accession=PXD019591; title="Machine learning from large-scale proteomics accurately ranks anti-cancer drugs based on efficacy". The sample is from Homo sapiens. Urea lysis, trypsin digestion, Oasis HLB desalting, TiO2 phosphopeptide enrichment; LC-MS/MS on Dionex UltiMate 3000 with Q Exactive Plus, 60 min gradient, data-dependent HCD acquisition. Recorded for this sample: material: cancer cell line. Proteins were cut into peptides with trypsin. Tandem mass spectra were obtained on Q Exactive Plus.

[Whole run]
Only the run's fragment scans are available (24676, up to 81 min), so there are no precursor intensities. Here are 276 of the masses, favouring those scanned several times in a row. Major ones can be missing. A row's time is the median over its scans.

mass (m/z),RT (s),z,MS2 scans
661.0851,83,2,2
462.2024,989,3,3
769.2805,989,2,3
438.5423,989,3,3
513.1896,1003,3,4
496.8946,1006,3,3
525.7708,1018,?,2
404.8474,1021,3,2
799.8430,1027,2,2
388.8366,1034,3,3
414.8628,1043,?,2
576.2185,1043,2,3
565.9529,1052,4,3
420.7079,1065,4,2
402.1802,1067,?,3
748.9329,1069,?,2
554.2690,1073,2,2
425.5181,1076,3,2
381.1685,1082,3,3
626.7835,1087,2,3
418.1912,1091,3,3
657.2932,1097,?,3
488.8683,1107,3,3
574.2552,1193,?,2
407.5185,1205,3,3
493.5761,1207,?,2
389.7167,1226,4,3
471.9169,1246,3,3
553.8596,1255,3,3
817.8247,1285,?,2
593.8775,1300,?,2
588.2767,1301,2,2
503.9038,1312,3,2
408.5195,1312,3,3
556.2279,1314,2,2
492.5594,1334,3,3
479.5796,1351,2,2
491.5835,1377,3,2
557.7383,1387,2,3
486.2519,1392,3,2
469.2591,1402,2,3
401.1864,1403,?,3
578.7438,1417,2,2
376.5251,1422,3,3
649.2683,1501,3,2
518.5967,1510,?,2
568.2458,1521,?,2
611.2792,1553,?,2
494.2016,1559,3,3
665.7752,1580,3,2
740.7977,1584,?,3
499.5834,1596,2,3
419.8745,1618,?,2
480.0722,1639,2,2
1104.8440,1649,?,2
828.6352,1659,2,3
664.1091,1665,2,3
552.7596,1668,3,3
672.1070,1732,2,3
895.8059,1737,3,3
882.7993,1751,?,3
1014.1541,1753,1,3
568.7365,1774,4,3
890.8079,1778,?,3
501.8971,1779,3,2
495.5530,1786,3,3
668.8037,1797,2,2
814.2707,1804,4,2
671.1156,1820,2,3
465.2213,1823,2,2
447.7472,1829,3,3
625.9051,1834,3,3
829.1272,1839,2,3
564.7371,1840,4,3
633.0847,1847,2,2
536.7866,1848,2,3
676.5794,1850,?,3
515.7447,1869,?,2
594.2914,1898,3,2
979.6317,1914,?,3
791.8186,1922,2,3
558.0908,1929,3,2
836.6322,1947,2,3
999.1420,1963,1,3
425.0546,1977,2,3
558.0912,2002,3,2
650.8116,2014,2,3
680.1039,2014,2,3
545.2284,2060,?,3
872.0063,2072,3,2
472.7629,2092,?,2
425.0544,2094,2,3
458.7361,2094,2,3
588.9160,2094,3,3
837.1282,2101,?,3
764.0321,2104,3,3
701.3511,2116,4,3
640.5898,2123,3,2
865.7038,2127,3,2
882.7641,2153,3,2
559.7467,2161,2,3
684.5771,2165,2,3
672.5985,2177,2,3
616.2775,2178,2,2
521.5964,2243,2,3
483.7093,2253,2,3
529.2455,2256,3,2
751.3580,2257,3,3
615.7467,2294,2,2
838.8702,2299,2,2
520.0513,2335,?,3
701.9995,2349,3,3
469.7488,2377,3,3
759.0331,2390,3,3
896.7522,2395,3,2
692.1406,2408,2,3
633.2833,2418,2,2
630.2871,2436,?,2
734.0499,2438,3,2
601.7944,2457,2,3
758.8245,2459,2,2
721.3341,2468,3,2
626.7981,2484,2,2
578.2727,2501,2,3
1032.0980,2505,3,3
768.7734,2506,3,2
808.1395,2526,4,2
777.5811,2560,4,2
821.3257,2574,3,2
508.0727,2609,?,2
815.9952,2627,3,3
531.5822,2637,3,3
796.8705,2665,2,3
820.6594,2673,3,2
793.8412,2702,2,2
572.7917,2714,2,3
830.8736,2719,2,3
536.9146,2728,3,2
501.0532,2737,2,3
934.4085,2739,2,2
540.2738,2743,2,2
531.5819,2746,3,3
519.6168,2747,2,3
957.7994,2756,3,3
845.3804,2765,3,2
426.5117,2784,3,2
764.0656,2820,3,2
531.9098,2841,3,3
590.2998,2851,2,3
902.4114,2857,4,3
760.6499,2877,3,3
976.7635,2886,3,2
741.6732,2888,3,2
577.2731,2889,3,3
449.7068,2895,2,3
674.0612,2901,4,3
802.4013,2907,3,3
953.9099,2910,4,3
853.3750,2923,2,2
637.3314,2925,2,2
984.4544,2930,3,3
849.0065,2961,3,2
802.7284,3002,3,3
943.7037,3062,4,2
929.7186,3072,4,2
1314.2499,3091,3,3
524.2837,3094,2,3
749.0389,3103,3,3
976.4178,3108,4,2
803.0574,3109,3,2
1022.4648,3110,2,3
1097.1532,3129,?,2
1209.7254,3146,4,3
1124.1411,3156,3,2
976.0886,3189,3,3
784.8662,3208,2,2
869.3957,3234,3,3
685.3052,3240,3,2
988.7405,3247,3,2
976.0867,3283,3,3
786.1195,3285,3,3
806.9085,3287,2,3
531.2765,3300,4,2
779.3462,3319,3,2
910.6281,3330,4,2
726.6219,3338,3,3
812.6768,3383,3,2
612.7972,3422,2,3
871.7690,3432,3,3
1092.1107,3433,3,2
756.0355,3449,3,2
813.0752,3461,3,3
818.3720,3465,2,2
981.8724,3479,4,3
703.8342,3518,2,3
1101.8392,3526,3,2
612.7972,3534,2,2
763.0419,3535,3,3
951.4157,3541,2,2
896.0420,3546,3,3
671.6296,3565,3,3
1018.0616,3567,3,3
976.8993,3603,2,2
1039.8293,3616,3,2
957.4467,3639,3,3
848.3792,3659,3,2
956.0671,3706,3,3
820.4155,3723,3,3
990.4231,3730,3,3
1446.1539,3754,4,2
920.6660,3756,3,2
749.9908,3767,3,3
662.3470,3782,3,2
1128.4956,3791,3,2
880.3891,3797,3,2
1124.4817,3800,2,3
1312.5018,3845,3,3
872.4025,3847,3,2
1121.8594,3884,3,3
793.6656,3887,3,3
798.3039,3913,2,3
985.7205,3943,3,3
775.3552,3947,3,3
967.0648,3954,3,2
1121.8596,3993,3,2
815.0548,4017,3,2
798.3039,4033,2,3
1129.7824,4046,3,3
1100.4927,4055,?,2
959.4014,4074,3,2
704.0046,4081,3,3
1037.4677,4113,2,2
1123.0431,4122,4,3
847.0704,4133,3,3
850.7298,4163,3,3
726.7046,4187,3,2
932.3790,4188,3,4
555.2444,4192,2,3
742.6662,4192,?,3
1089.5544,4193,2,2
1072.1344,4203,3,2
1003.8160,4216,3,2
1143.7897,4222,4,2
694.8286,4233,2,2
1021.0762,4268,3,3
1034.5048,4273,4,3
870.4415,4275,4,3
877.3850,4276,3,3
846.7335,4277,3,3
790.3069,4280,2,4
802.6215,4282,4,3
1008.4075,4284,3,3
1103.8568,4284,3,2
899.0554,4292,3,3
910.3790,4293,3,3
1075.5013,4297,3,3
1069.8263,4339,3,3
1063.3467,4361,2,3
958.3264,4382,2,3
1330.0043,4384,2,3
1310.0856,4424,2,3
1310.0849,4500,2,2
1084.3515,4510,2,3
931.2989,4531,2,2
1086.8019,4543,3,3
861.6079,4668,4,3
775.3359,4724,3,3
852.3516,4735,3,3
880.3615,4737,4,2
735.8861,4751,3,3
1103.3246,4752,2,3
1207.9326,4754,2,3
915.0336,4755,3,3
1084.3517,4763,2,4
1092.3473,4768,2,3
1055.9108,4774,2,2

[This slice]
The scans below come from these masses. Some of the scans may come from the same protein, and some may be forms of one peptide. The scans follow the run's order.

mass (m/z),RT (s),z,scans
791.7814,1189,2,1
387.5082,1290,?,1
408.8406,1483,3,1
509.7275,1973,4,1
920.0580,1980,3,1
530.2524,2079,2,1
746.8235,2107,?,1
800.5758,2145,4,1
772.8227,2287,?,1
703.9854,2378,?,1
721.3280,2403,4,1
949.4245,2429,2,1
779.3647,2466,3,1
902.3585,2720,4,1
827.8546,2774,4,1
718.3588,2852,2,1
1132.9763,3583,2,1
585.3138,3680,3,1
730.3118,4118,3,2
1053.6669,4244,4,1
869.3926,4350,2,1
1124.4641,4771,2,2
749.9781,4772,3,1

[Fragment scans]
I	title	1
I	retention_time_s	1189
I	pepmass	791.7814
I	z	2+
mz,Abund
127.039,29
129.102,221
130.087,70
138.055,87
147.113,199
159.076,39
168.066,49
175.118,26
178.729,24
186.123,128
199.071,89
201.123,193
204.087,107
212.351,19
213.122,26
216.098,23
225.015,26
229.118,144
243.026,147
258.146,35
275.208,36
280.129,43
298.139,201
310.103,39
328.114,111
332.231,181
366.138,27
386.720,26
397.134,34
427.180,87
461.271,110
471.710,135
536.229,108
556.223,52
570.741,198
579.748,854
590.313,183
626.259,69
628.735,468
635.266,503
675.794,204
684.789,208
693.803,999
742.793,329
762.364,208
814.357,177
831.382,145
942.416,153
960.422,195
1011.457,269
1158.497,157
Peptide: VES[+79.9663]EES[+79.9663]GDEEGKK
Reliability: high
Runners-up: none close
Annotation:
y1-H2O: 129.102
y1-NH3: 130.087
y1: 147.113
a2: 201.123
b2: 229.118
y2: 275.208
b3-H3PO4: 298.139
y3: 332.231
b4-H3PO4: 427.180
y4: 461.271
b5-H3PO4: 556.223
y5: 590.313
y11-H3PO4 2+: 628.735
p-H3PO4 2+: 742.793
y7: 762.364
y8-H3PO4: 831.382
y9-H3PO4: 960.422

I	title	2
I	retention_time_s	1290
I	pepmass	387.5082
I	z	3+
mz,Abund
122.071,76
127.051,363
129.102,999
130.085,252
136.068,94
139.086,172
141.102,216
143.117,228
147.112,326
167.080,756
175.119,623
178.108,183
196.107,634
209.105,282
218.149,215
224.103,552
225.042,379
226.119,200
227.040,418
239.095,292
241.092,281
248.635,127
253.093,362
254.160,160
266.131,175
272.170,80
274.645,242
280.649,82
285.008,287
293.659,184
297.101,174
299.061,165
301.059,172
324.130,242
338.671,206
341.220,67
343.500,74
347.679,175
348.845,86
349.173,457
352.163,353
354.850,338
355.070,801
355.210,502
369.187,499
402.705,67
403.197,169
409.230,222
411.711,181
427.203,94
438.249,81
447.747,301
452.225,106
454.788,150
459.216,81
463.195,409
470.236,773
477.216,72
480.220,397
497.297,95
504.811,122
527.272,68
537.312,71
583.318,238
Peptide: GS[+79.9663]PQQIDHAK
Reliability: high
Runners-up: none close
Annotation:
b2-H3PO4: 127.051
y1-H2O: 129.102
y1-NH3: 130.085
y1: 147.112
y3 2+: 178.108
y2: 218.149
b3-H3PO4: 224.103
int(DHA): 324.130
y6-NH3 2+: 347.679
b4-H3PO4: 352.163
p-H3PO4 3+: 354.850
y3: 355.210
y7-NH3 2+: 411.711
y4-H2O: 452.225
y4: 470.236
b5-H3PO4: 480.220
y5: 583.318

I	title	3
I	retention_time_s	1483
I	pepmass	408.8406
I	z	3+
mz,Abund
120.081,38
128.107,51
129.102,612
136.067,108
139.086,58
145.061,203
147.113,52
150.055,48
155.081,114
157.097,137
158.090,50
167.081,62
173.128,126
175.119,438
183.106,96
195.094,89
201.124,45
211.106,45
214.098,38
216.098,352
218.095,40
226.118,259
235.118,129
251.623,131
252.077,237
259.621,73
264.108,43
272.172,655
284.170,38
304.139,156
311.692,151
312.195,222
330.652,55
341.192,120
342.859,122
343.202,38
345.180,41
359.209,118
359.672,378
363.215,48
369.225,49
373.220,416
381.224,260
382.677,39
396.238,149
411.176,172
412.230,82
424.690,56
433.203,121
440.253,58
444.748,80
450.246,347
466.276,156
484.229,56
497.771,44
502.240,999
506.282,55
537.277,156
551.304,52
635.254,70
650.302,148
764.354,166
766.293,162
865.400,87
Peptide: SGVTNMSS[+79.9663]PHK
Reliability: fairly high
Runners-up: none close
Annotation:
y1-H2O: 129.102
b2: 145.061
y1: 147.113
b3-H2O: 226.118
y2: 284.170
b4: 345.180
y3-H2O: 363.215
y3: 381.224
y4-H3PO4: 450.246
y5-H3PO4: 537.277
y5: 635.254
y6: 766.293

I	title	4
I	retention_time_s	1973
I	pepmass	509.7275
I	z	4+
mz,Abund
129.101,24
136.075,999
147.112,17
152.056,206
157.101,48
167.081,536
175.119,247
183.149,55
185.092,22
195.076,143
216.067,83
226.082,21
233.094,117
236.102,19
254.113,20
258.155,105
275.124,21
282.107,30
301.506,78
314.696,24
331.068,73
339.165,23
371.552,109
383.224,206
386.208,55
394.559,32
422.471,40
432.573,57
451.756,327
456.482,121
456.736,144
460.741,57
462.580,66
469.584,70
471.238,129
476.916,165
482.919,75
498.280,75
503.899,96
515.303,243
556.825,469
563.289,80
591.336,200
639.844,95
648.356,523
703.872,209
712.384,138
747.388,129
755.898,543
Peptide: YS[+79.9663]PSQNS[+79.9663]PIHHIPSRR
Reliability: fairly high
Runners-up: Y[+79.9663]SPSQNS[+79.9663]PIHHIPSRR - very low
Positional isomers that this scan does not fully resolve.
Annotation, taking the likeliest candidate:
immonium Y: 136.075
int(PS-H2O): 167.081
y1: 175.119
int(PS): 185.092
b2-H3PO4: 233.094
y4 2+: 258.155
int(HH): 275.124
y7 3+: 301.506
y5 2+: 314.696
b2: 331.068
y9 3+: 371.552
y6 2+: 383.224
y7 2+: 451.756
y4-NH3: 498.280
y4: 515.303
y9 2+: 556.825
y10-H3PO4 2+: 591.336
y11-H3PO4 2+: 648.356
y12-H3PO4 2+: 712.384
y13-H3PO4 2+: 755.898

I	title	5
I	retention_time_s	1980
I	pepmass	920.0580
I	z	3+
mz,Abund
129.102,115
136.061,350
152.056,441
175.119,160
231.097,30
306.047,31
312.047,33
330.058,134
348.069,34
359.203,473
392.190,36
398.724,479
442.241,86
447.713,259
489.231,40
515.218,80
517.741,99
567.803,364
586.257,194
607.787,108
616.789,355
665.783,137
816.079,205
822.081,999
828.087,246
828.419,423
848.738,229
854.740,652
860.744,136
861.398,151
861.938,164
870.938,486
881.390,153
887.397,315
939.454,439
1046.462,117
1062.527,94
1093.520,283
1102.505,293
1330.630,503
Peptide: TEEARPSPAPGPGT[+79.9663]PTGT[+79.9663]PTRT[+79.9663]PSR
Reliability: medium
Runners-up: TEEARPSPAPGPGT[+79.9663]PTGT[+79.9663]PT[+79.9663]RTPSR - very low
Positional isomers that this scan does not fully resolve.
Annotation, taking the likeliest candidate:
y1: 175.119
b2: 231.097
y3: 359.203
y7-H3PO4 2+: 398.724
y4-H3PO4: 442.241
y7 2+: 447.713
y8-H3PO4 2+: 489.231
y9-H3PO4 2+: 517.741
y11-H3PO4 2+: 616.789
y11 2+: 665.783
p-H3PO4 3+: 887.397
b9: 939.454
b11: 1093.520
b14-H3PO4: 1330.630

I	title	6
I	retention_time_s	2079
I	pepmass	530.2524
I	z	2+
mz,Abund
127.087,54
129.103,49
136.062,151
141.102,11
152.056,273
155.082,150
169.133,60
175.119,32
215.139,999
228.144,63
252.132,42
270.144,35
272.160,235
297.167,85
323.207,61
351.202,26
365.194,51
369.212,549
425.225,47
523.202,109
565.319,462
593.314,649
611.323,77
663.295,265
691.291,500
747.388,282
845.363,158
Peptide: RAS[+79.9663]AGPAPGPV
Reliability: high
Runners-up: none close
Annotation:
int(GP-CO): 127.087
int(GP): 155.082
y2: 215.139
b2: 228.144
int(PGP): 252.132
y3: 272.160
b3-H3PO4: 297.167
y4-H2O: 351.202
y4: 369.212
b5-H3PO4: 425.225
b5: 523.202
b7-H3PO4: 593.314
a7: 663.295
b7: 691.291
b9-H3PO4: 747.388
b9: 845.363

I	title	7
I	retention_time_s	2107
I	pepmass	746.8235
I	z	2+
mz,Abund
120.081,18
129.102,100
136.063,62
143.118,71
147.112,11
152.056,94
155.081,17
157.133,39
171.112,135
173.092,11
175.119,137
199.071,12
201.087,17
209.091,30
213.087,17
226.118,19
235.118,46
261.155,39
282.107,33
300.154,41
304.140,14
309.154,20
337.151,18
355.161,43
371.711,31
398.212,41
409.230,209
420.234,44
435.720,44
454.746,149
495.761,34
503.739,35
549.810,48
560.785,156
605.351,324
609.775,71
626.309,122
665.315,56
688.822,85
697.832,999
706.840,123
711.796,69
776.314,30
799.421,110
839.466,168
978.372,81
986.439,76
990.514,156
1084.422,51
Peptide: [-17.0265]-QYPDS[+79.9663]PHPVPHR
Reliability: fairly high
Runners-up: none close
Annotation:
y1: 175.119
int(PD): 213.087
int(PH): 235.118
y6 2+: 371.711
y3: 409.230
y7 2+: 420.234
y8-H3PO4 2+: 454.746
y8 2+: 503.739
y10-H3PO4 2+: 560.785
y5: 605.351
y10 2+: 609.775
p-H3PO4 2+: 697.832
y7: 839.466
b9-H3PO4: 986.439
b9: 1084.422

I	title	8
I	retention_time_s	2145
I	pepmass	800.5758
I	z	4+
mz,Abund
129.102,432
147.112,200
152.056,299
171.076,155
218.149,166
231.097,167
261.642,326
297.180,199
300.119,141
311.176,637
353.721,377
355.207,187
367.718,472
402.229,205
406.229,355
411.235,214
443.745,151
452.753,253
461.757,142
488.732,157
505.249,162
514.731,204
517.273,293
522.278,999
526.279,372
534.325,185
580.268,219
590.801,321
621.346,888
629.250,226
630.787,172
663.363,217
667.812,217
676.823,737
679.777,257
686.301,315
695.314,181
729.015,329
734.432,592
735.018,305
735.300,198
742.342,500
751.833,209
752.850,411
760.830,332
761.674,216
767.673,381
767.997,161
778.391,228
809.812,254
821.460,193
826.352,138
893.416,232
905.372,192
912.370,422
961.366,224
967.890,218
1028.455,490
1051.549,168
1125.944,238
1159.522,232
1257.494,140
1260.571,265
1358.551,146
Peptide: KQQHVISTEEGDMMETNS[+79.9663]T[+79.9663]DDEKSTAK
Reliability: high
Runners-up: none close
Annotation:
y1-H2O: 129.102
y1: 147.112
y2: 218.149
int(TE): 231.097
b4 2+: 261.642
b5 2+: 311.176
b6 2+: 367.718
b7-H2O 2+: 402.229
y4: 406.229
b7 2+: 411.235
b8-H2O 2+: 452.753
b8 2+: 461.757
y9-H3PO4 2+: 488.732
b4-NH3: 505.249
b9-H2O 2+: 517.273
b4: 522.278
b9 2+: 526.279
y5: 534.325
b10 2+: 590.801
b5: 621.346
y11-H3PO4 2+: 629.250
y6: 663.363
b12-H2O 2+: 667.812
b12 2+: 676.823
y12-H3PO4 2+: 679.777
b6: 734.432
b13 2+: 742.342
y7: 778.391
y14-H3PO4 2+: 809.812
b7: 821.460
y8: 893.416
y17-H3PO4 2+: 961.366
b9: 1051.549
y11-H3PO4: 1257.494
y12-H3PO4: 1358.551

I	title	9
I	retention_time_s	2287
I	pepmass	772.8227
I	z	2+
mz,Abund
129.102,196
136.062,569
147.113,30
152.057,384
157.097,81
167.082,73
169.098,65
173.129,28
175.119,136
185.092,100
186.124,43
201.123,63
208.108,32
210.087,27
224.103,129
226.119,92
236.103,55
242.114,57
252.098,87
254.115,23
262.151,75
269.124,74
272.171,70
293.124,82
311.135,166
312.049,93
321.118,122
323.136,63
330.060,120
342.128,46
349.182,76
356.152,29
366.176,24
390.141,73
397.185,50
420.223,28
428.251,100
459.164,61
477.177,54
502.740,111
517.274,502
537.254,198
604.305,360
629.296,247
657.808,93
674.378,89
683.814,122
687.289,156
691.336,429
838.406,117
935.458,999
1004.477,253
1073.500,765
Peptide: NGPSSS[+79.9663]PFSSPASSR
Reliability: high
Runners-up: none close
Annotation:
int(PS-CO): 157.097
int(PS-H2O): 167.082
int(PA): 169.098
y1: 175.119
int(PS): 185.092
int(GPS-H2O): 224.103
int(GPS): 242.114
b3-NH3: 252.098
y2: 262.151
b3: 269.124
y3: 349.182
b4: 356.152
y4: 420.223
y10-H3PO4 2+: 502.740
y5: 517.274
y6: 604.305
y13 2+: 687.289
y7: 691.336
y8: 838.406
y9: 935.458
y10-H3PO4: 1004.477

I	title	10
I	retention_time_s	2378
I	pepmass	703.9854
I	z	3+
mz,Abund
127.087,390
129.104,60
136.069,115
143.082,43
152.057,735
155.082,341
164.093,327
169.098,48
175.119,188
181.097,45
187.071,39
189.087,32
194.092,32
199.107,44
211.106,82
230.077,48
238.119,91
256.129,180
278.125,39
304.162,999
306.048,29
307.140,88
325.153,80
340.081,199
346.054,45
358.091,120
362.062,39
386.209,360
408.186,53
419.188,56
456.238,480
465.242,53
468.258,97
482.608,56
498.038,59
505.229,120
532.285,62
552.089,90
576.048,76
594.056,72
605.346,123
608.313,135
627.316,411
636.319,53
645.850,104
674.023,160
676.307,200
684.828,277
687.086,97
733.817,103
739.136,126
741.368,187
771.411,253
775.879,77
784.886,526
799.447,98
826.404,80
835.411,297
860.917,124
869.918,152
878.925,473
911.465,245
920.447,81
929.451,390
Peptide: GPTSTSIDNIDGT[+79.9663]PVRDER
Reliability: high
Runners-up: none close
Annotation:
a2: 127.087
b2: 155.082
y1: 175.119
int(PT-H2O): 181.097
int(TS): 189.087
int(PT): 199.107
int(DN): 230.077
b3-H2O: 238.119
b3: 256.129
y2: 304.162
b4-H2O: 325.153
y6 2+: 386.209
y3: 419.188
y8-H3PO4 2+: 456.238
int(PVRD): 468.258
y8 2+: 505.229
y11-H3PO4 2+: 627.316
y11 2+: 676.307
y12-H3PO4 2+: 684.828
y12 2+: 733.817
y13-H3PO4 2+: 741.368
y6: 771.411
y14-H3PO4 2+: 784.886
y15-H3PO4 2+: 835.411
y16-H3PO4 2+: 878.925
y8-H3PO4: 911.465
y17-H3PO4 2+: 929.451

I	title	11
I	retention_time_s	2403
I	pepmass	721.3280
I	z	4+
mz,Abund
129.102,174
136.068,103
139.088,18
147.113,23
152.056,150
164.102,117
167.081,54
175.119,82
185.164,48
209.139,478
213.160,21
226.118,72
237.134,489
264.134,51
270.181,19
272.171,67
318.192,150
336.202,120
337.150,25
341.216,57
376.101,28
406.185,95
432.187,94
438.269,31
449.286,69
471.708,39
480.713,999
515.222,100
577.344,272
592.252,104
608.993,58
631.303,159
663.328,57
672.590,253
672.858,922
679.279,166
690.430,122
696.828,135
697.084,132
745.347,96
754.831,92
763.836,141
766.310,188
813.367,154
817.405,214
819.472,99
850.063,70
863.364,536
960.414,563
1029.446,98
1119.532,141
Peptide: HVVLGAIENKVES[+79.9663]KGNS[+79.9663]PPSSGEAC[+57.0215]R
Reliability: high
Runners-up: none close
Annotation:
y1: 175.119
int(VL-CO): 185.164
a2: 209.139
int(VL): 213.160
b2: 237.134
int(VLG): 270.181
b3-H2O: 318.192
b3: 336.202
int(VLGA): 341.216
y3: 406.185
y8 2+: 432.187
b4: 449.286
y9-H2O 2+: 471.708
y9 2+: 480.713
y10-H3PO4 2+: 515.222
b6: 577.344
y5: 592.252
y6: 679.279
b7: 690.430
p-H3PO4 4+: 696.828
p-H3PO4 4+ iso1: 697.084
y7: 766.310
b8: 819.472
b24 3+: 850.063
y8: 863.364
y9: 960.414
y10-H3PO4: 1029.446

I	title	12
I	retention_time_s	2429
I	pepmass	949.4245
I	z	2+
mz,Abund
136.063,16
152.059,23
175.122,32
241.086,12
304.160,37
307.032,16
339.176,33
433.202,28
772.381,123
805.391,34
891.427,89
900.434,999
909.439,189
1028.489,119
Peptide: [-17.0265]-QARPGPQSPGS[+79.9663]PLEEER
Reliability: fairly high
Runners-up: none close
Annotation:
y2: 304.160
b3: 339.176
y3: 433.202
y6: 772.381
b8: 805.391
p-H3PO4 2+: 900.434
b11-H3PO4: 1028.489

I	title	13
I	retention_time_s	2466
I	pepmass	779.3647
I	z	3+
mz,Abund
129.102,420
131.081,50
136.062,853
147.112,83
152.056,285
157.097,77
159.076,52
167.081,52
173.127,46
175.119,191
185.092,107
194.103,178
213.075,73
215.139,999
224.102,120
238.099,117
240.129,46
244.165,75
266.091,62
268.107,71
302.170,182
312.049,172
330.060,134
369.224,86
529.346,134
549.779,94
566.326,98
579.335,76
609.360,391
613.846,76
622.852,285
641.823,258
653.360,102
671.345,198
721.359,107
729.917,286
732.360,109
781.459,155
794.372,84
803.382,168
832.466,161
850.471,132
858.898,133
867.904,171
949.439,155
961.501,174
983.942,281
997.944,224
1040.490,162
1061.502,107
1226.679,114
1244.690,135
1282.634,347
Peptide: no peptide assigned

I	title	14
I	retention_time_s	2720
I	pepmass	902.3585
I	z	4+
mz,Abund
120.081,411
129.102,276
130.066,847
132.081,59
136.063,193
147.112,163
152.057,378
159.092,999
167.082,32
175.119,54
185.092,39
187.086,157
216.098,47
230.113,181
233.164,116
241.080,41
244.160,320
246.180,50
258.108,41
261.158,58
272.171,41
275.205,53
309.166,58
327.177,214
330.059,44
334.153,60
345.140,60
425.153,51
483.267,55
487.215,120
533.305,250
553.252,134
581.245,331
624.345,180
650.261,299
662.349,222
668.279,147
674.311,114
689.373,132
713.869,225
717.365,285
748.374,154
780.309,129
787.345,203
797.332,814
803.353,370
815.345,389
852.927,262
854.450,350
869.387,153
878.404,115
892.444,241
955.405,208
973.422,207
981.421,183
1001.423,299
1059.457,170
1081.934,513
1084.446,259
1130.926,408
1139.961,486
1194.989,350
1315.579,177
Peptide: RS[+79.9663]TGVSFWTQDSDENEQEQQS[+79.9663]DTEEGSNKK
Reliability: low
Runners-up: RST[+79.9663]GVSFWTQDSDENEQEQQS[+79.9663]DTEEGSNKK - very low
Positional isomers that this scan does not fully resolve.
Annotation, taking the likeliest candidate:
immonium F: 120.081
y1-H2O: 129.102
y1: 147.112
immonium W: 159.092
int(TQ): 230.113
int(EQ): 258.108
y2: 275.205
b3-H3PO4: 327.177
int(FW): 334.153
int(TQD): 345.140
b3: 425.153
b5-H3PO4: 483.267
y5: 533.305
a5: 553.252
b5: 581.245
b6-H2O: 650.261
y6: 662.349
b6: 668.279
b7-H3PO4: 717.365
y13 2+: 780.309
a7: 787.345
b7-H2O: 797.332
b7: 815.345
y8: 892.444
y17-H3PO4 2+: 981.421
b8: 1001.423
b9-H2O: 1084.446
y20-H3PO4 2+: 1139.961

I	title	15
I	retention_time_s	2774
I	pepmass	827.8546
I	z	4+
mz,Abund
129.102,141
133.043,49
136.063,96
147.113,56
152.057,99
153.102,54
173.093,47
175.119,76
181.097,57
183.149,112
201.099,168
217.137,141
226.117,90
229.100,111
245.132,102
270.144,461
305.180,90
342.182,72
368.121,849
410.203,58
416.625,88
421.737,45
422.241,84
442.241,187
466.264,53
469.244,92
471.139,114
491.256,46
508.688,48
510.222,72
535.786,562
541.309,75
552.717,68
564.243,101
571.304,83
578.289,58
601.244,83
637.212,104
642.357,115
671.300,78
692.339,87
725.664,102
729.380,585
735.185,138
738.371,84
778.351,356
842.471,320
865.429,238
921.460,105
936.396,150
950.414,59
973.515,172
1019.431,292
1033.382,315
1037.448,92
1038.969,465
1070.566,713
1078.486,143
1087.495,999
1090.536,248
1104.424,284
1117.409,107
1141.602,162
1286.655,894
Peptide: S[+79.9663]PHS[+79.9663]PSPIATPPSQSSSC[+57.0215]SDAPMLSTVHSAK
Reliability: medium
Runners-up: SPHS[+79.9663]PS[+79.9663]PIATPPSQSSSC[+57.0215]SDAPMLSTVHSAK - very low; S[+79.9663]PHSPS[+79.9663]PIATPPSQSSSC[+57.0215]SDAPMLSTVHSAK - very low
Positional isomers that this scan does not fully resolve.
Annotation, taking the likeliest candidate:
y1-H2O: 129.102
immonium C(cam): 133.043
y1: 147.113
int(AT): 173.093
int(ML-CO): 217.137
int(PM): 229.100
int(ML): 245.132
int(ATP): 270.144
y3: 305.180
int(PML): 342.182
int(PPSQ): 410.203
b7-H2O 2+: 416.625
y8 2+: 421.737
y4: 442.241
int(PSPIA): 466.264
b4-H3PO4: 471.139
b9-H2O 2+: 508.688
y10 2+: 535.786
y5: 541.309
y11 2+: 571.304
y6: 642.357
b6-H2O: 735.185
y8: 842.471
b9-H3PO4: 936.396
y9: 973.515
b10-H3PO4: 1037.448
y20 2+: 1038.969
y10: 1070.566
y21-H2O 2+: 1078.486
y21 2+: 1087.495
b10-H2O: 1117.409
y11: 1141.602

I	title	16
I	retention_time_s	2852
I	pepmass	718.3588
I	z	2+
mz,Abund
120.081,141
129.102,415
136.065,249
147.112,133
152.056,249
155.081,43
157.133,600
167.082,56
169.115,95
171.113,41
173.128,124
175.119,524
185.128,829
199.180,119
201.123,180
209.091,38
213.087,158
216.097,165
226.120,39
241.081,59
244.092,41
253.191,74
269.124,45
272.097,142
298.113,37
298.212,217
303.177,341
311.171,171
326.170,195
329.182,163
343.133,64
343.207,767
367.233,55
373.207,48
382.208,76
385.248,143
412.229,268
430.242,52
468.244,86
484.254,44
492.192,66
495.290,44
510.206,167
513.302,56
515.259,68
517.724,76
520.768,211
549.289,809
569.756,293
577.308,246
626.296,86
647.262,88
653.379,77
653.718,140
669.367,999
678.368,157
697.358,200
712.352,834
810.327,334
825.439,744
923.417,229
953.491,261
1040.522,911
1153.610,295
Peptide: ALLSQLYHS[+79.9663]PAR
Reliability: high
Runners-up: none close
Annotation:
a2: 157.133
int(LS-CO): 173.128
y1: 175.119
b2: 185.128
int(LS): 201.123
int(SQ): 216.097
b3: 298.212
int(LSQ-H2O): 311.171
int(LSQ): 329.182
y3: 343.207
b4-H2O: 367.233
b4: 385.248
y4-H3PO4: 412.229
y4-H2O: 492.192
b5-H2O: 495.290
y4: 510.206
b5: 513.302
y8-NH3 2+: 517.724
y9-H3PO4 2+: 520.768
y5-H3PO4: 549.289
y9 2+: 569.756
y10-H3PO4 2+: 577.308
y10 2+: 626.296
y5: 647.262
p-H3PO4 2+: 669.367
y6-H3PO4: 712.352
y6: 810.327
y7-H3PO4: 825.439
y7: 923.417
y8-H3PO4: 953.491
y9-H3PO4: 1040.522
y10-H3PO4: 1153.610

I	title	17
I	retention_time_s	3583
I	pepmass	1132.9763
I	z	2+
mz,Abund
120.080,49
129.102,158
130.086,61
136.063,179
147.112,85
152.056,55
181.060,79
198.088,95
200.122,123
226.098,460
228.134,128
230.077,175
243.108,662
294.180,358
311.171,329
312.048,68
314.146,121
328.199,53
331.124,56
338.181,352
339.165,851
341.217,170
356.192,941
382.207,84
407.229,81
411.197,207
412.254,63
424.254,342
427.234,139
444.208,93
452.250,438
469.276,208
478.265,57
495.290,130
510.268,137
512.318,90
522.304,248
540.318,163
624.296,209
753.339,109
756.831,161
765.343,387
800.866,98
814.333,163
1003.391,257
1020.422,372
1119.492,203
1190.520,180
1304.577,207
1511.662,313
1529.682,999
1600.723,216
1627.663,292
Peptide: QNLLAPQNAVS[+79.9663]S[+79.9663]EETNDFK
Reliability: fairly high
Runners-up: none close
Annotation:
immonium F: 120.080
y1-H2O: 129.102
y1-NH3: 130.086
y1: 147.112
int(NL): 228.134
int(ND): 230.077
b2: 243.108
y2: 294.180
int(QNA): 314.146
a3: 328.199
int(TND): 331.124
b3-H2O: 338.181
b3-NH3: 339.165
int(NLL): 341.217
b3: 356.192
int(APQN): 411.197
int(NLLA): 412.254
b4-NH3: 452.250
b4: 469.276
int(PQNAV): 510.268
a5: 512.318
b5-H2O: 522.304
b5: 540.318
y5: 624.296
y6: 753.339
y14-H3PO4 2+: 814.333
y14-H3PO4: 1627.663

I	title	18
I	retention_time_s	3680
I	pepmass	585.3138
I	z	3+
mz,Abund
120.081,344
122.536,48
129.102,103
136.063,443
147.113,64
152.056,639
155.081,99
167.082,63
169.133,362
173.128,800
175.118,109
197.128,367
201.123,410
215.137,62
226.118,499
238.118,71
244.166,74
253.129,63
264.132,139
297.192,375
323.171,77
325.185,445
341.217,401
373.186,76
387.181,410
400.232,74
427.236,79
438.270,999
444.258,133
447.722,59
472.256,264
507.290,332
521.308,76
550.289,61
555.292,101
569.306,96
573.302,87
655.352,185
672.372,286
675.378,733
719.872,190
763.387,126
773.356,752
Peptide: TVFPGAVPVLPAS[+79.9663]PPPK
Reliability: high
Runners-up: none close
Annotation:
immonium F: 120.081
y1-H2O: 129.102
y1: 147.113
int(PG): 155.081
int(VP-CO): 169.133
a2: 173.128
int(VP): 197.128
b2: 201.123
int(PGA): 226.118
y2: 244.166
int(PGAV): 325.185
y3: 341.217
int(FPGA): 373.186
y7 2+: 387.181
b4-H2O: 427.236
y4: 438.270
y5-H3PO4: 507.290
int(PGAVPV): 521.308
b6-H2O: 555.292
b6: 573.302
y13 2+: 655.352
b7: 672.372
y7-H3PO4: 675.378
y7: 773.356

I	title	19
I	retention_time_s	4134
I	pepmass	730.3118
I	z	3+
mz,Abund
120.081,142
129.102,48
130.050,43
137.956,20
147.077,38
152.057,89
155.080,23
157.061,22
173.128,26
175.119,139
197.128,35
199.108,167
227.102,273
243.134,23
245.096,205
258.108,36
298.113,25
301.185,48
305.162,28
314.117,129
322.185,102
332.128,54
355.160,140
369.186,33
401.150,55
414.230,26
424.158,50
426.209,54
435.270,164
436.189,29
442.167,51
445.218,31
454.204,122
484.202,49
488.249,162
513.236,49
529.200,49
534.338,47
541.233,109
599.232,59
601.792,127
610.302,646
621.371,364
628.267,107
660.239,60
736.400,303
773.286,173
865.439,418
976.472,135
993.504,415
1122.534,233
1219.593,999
Peptide: [+42.0106]-AMSSGGS[+79.9663]GGGVPEQEDSVLFR
Reliability: medium
Runners-up: [+42.0106]-AMSS[+79.9663]GGSGGGVPEQEDSVLFR - very low; [+42.0106]-AMS[+79.9663]SGGSGGGVPEQEDSVLFR - very low
Positional isomers that this scan does not fully resolve.
Annotation, taking the likeliest candidate:
immonium F: 120.081
y1: 175.119
int(VP): 197.128
int(PE-CO): 199.108
int(PE): 227.102
b2: 245.096
int(EQ): 258.108
y2-NH3: 305.162
b3-H2O: 314.117
y2: 322.185
b3: 332.128
int(PEQ): 355.160
b4-H2O: 401.150
y3: 435.270
int(PEQE): 484.202
y8-H2O 2+: 488.249
y4: 534.338
int(PEQED): 599.232
y10-NH3 2+: 601.792
y10 2+: 610.302
y5: 621.371
y6: 736.400
b10-H3PO4: 773.286
y7: 865.439
y8-NH3: 976.472
y8: 993.504
y9: 1122.534
y10: 1219.593

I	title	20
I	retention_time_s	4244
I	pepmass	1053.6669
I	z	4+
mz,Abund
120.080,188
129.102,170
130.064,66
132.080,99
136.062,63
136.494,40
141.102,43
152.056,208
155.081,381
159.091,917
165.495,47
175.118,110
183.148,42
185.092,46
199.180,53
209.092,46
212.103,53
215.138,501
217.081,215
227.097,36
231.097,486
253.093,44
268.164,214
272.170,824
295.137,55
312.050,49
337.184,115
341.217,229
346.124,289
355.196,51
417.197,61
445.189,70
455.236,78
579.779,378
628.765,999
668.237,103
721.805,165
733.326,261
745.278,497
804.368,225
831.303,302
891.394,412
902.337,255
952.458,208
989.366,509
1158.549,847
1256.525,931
Peptide: DTFEHDPSES[+79.9663]IDEFNKSSATS[+79.9663]GDIWPGLSAYDNS[+79.9663]PR
Reliability: very low
Runners-up: DTFEHDPSES[+79.9663]IDEFNKSS[+79.9663]ATSGDIWPGLSAYDNS[+79.9663]PR - very low; DTFEHDPS[+79.9663]ES[+79.9663]IDEFNKSSATSGDIWPGLSAYDNS[+79.9663]PR - very low; DTFEHDPSES[+79.9663]IDEFNKS[+79.9663]SATSGDIWPGLSAYDNS[+79.9663]PR - very low
Positional isomers that this scan does not fully resolve.
Annotation, taking the likeliest candidate:
immonium F: 120.080
int(PG): 155.081
immonium W: 159.091
y1: 175.118
int(PS): 185.092
b2: 217.081
int(HD): 253.093
int(PGL): 268.164
y2: 272.170
int(PGLS): 355.196
y4-H3PO4: 455.236
y11-H3PO4 2+: 579.779
y11 2+: 628.765
y5: 668.237
y12 2+: 721.805
y6-H3PO4: 733.326
b6: 745.278
y6: 831.303
y8-H3PO4: 891.394
y7: 902.337
y8: 989.366
y11-H3PO4: 1158.549
y11: 1256.525

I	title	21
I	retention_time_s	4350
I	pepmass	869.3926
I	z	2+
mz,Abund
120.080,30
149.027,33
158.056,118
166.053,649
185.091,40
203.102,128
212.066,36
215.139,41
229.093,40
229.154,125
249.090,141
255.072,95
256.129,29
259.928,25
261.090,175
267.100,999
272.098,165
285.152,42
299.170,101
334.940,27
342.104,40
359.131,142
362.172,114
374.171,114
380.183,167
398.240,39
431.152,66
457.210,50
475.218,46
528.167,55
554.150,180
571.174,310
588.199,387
Peptide: [+43.0058]-NNSNDIVNAIMELTM[+15.9949]
Reliability: fairly high
Runners-up: none close
Annotation:
b1: 158.056
y1: 166.053
y2-CH4SO: 203.102
int(LT): 215.139
y2-H2O: 249.090
b2-NH3: 255.072
int(ME): 261.090
y2: 267.100
b2: 272.098
int(VNA): 285.152
int(NAI): 299.170
b3-NH3: 342.104
b3: 359.131
y3-H2O: 362.172
int(IME): 374.171
y3: 380.183
int(IVNA): 398.240
int(NSND): 431.152
int(MELT): 475.218
b5-NH3: 571.174
b5: 588.199

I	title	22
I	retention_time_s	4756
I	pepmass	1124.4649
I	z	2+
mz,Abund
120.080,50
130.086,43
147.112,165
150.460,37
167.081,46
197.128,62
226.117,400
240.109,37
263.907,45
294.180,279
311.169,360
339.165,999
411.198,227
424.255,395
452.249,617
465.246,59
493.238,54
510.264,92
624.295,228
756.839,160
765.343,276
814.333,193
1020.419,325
Relative to scan 17, the neutral mass is about 17.02 Da lighter. Recurring here: scan 17's y1, y2 and y5. Shifted by that mass: that scan's b3 to 339.165, b4 to 452.249.
Peptide: [-17.0265]-QNLLAPQNAVS[+79.9663]S[+79.9663]EETNDFK
Reliability: fairly high
Runners-up: none close
Annotation:
immonium F: 120.080
y1-NH3: 130.086
y1: 147.112
int(PQ): 226.117
y2: 294.180
a3: 311.169
b3: 339.165
int(APQN): 411.198
a4: 424.255
b4: 452.249
int(PQNAV): 510.264
y5: 624.295
y14-H3PO4 2+: 814.333

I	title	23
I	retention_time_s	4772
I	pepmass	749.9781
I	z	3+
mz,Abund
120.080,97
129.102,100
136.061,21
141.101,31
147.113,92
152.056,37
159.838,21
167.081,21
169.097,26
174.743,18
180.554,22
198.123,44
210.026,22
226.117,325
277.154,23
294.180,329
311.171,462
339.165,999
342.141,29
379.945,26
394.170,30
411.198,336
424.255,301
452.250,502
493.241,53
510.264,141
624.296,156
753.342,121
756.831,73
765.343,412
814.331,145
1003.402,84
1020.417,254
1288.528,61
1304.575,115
The same neutral mass as scan 22, at another charge and at about the same time. Shared peaks include scan 22's b3, b4, y1, y2 and y5.
Peptide: [-17.0265]-QNLLAPQNAVS[+79.9663]S[+79.9663]EETNDFK
Reliability: fairly high
Runners-up: none close
Annotation:
immonium F: 120.080
y1-H2O: 129.102
int(AP-CO): 141.101
y1: 147.113
int(AP): 169.097
int(PQ-CO): 198.123
int(PQ): 226.117
y2-NH3: 277.154
y2: 294.180
a3: 311.171
b3: 339.165
int(APQN): 411.198
a4: 424.255
b4: 452.250
int(PQNAV): 510.264
y5: 624.296
y6: 753.342
y14-H3PO4 2+: 814.331
y17-NH3 2+: 1003.402

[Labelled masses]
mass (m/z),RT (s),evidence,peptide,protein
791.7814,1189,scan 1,VES[+79.9663]EES[+79.9663]GDEEGKK,PPP1R7
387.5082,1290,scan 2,GS[+79.9663]PQQIDHAK,KHSRP
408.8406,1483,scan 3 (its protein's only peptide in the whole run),SGVTNMSS[+79.9663]PHK,TBC1D13 (rests on one peptide)
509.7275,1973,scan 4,YS[+79.9663]PSQNS[+79.9663]PIHHIPSRR (site uncertain),BCLAF1
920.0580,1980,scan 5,TEEARPSPAPGPGT[+79.9663]PTGT[+79.9663]PTRT[+79.9663]PSR (site uncertain),TBC1D10B
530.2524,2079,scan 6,RAS[+79.9663]AGPAPGPV,TBC1D10B
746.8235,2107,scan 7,[-17.0265]-QYPDS[+79.9663]PHPVPHR,RPRD2
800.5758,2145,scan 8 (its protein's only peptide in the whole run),KQQHVISTEEGDMMETNS[+79.9663]T[+79.9663]DDEKSTAK,SAP130 (rests on one peptide)
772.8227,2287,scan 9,NGPSSS[+79.9663]PFSSPASSR,POM121 (or a close relative)
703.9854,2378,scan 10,GPTSTSIDNIDGT[+79.9663]PVRDER,RPRD2
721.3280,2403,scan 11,HVVLGAIENKVES[+79.9663]KGNS[+79.9663]PPSSGEAC[+57.0215]R,NAA10
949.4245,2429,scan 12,[-17.0265]-QARPGPQSPGS[+79.9663]PLEEER,NCF1B (or a close relative)
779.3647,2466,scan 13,not assigned,-
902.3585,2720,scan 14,RS[+79.9663]TGVSFWTQDSDENEQEQQS[+79.9663]DTEEGSNKK (uncertain),"PPP1R12A, if the peptide is right"
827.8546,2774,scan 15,S[+79.9663]PHS[+79.9663]PSPIATPPSQSSSC[+57.0215]SDAPMLSTVHSAK (site uncertain),BCLAF1
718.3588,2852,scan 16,ALLSQLYHS[+79.9663]PAR,ELAVL1
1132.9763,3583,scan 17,QNLLAPQNAVS[+79.9663]S[+79.9663]EETNDFK,SPP1
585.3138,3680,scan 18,TVFPGAVPVLPAS[+79.9663]PPPK,EPS15L1
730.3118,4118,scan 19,[+42.0106]-AMSSGGS[+79.9663]GGGVPEQEDSVLFR (site uncertain),SMN1
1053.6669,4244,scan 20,DTFEHDPSES[+79.9663]IDEFNKSSATS[+79.9663]GDIWPGLSAYDNS[+79.9663]PR (only a guess),"BCLAF1, if the peptide is right"
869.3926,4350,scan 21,[+43.0058]-NNSNDIVNAIMELTM[+15.9949],NACA
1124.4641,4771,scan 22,[-17.0265]-QNLLAPQNAVS[+79.9663]S[+79.9663]EETNDFK,SPP1
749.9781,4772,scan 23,[-17.0265]-QNLLAPQNAVS[+79.9663]S[+79.9663]EETNDFK,SPP1

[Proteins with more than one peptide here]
- Scans 4 and 15: 2 peptides of Bcl-2-associated transcription factor 1 (BCLAF1, Q9NYF8). These scans cover residues 225-255 and 284-299 of its 920 residues. Scan 20 may belong here too.
- Scans 5 and 6: 2 peptides of TBC1 domain family member 10B (TBC1D10B, Q4KMP7). These scans cover residues 135-159 and 685-695 of its 808 residues.
- Scans 7 and 10: 2 peptides of Regulation of nuclear pre-mRNA domain-containing protein 2 (RPRD2, Q5VT52). These scans cover residues 711-729 and 961-972 of its 1461 residues.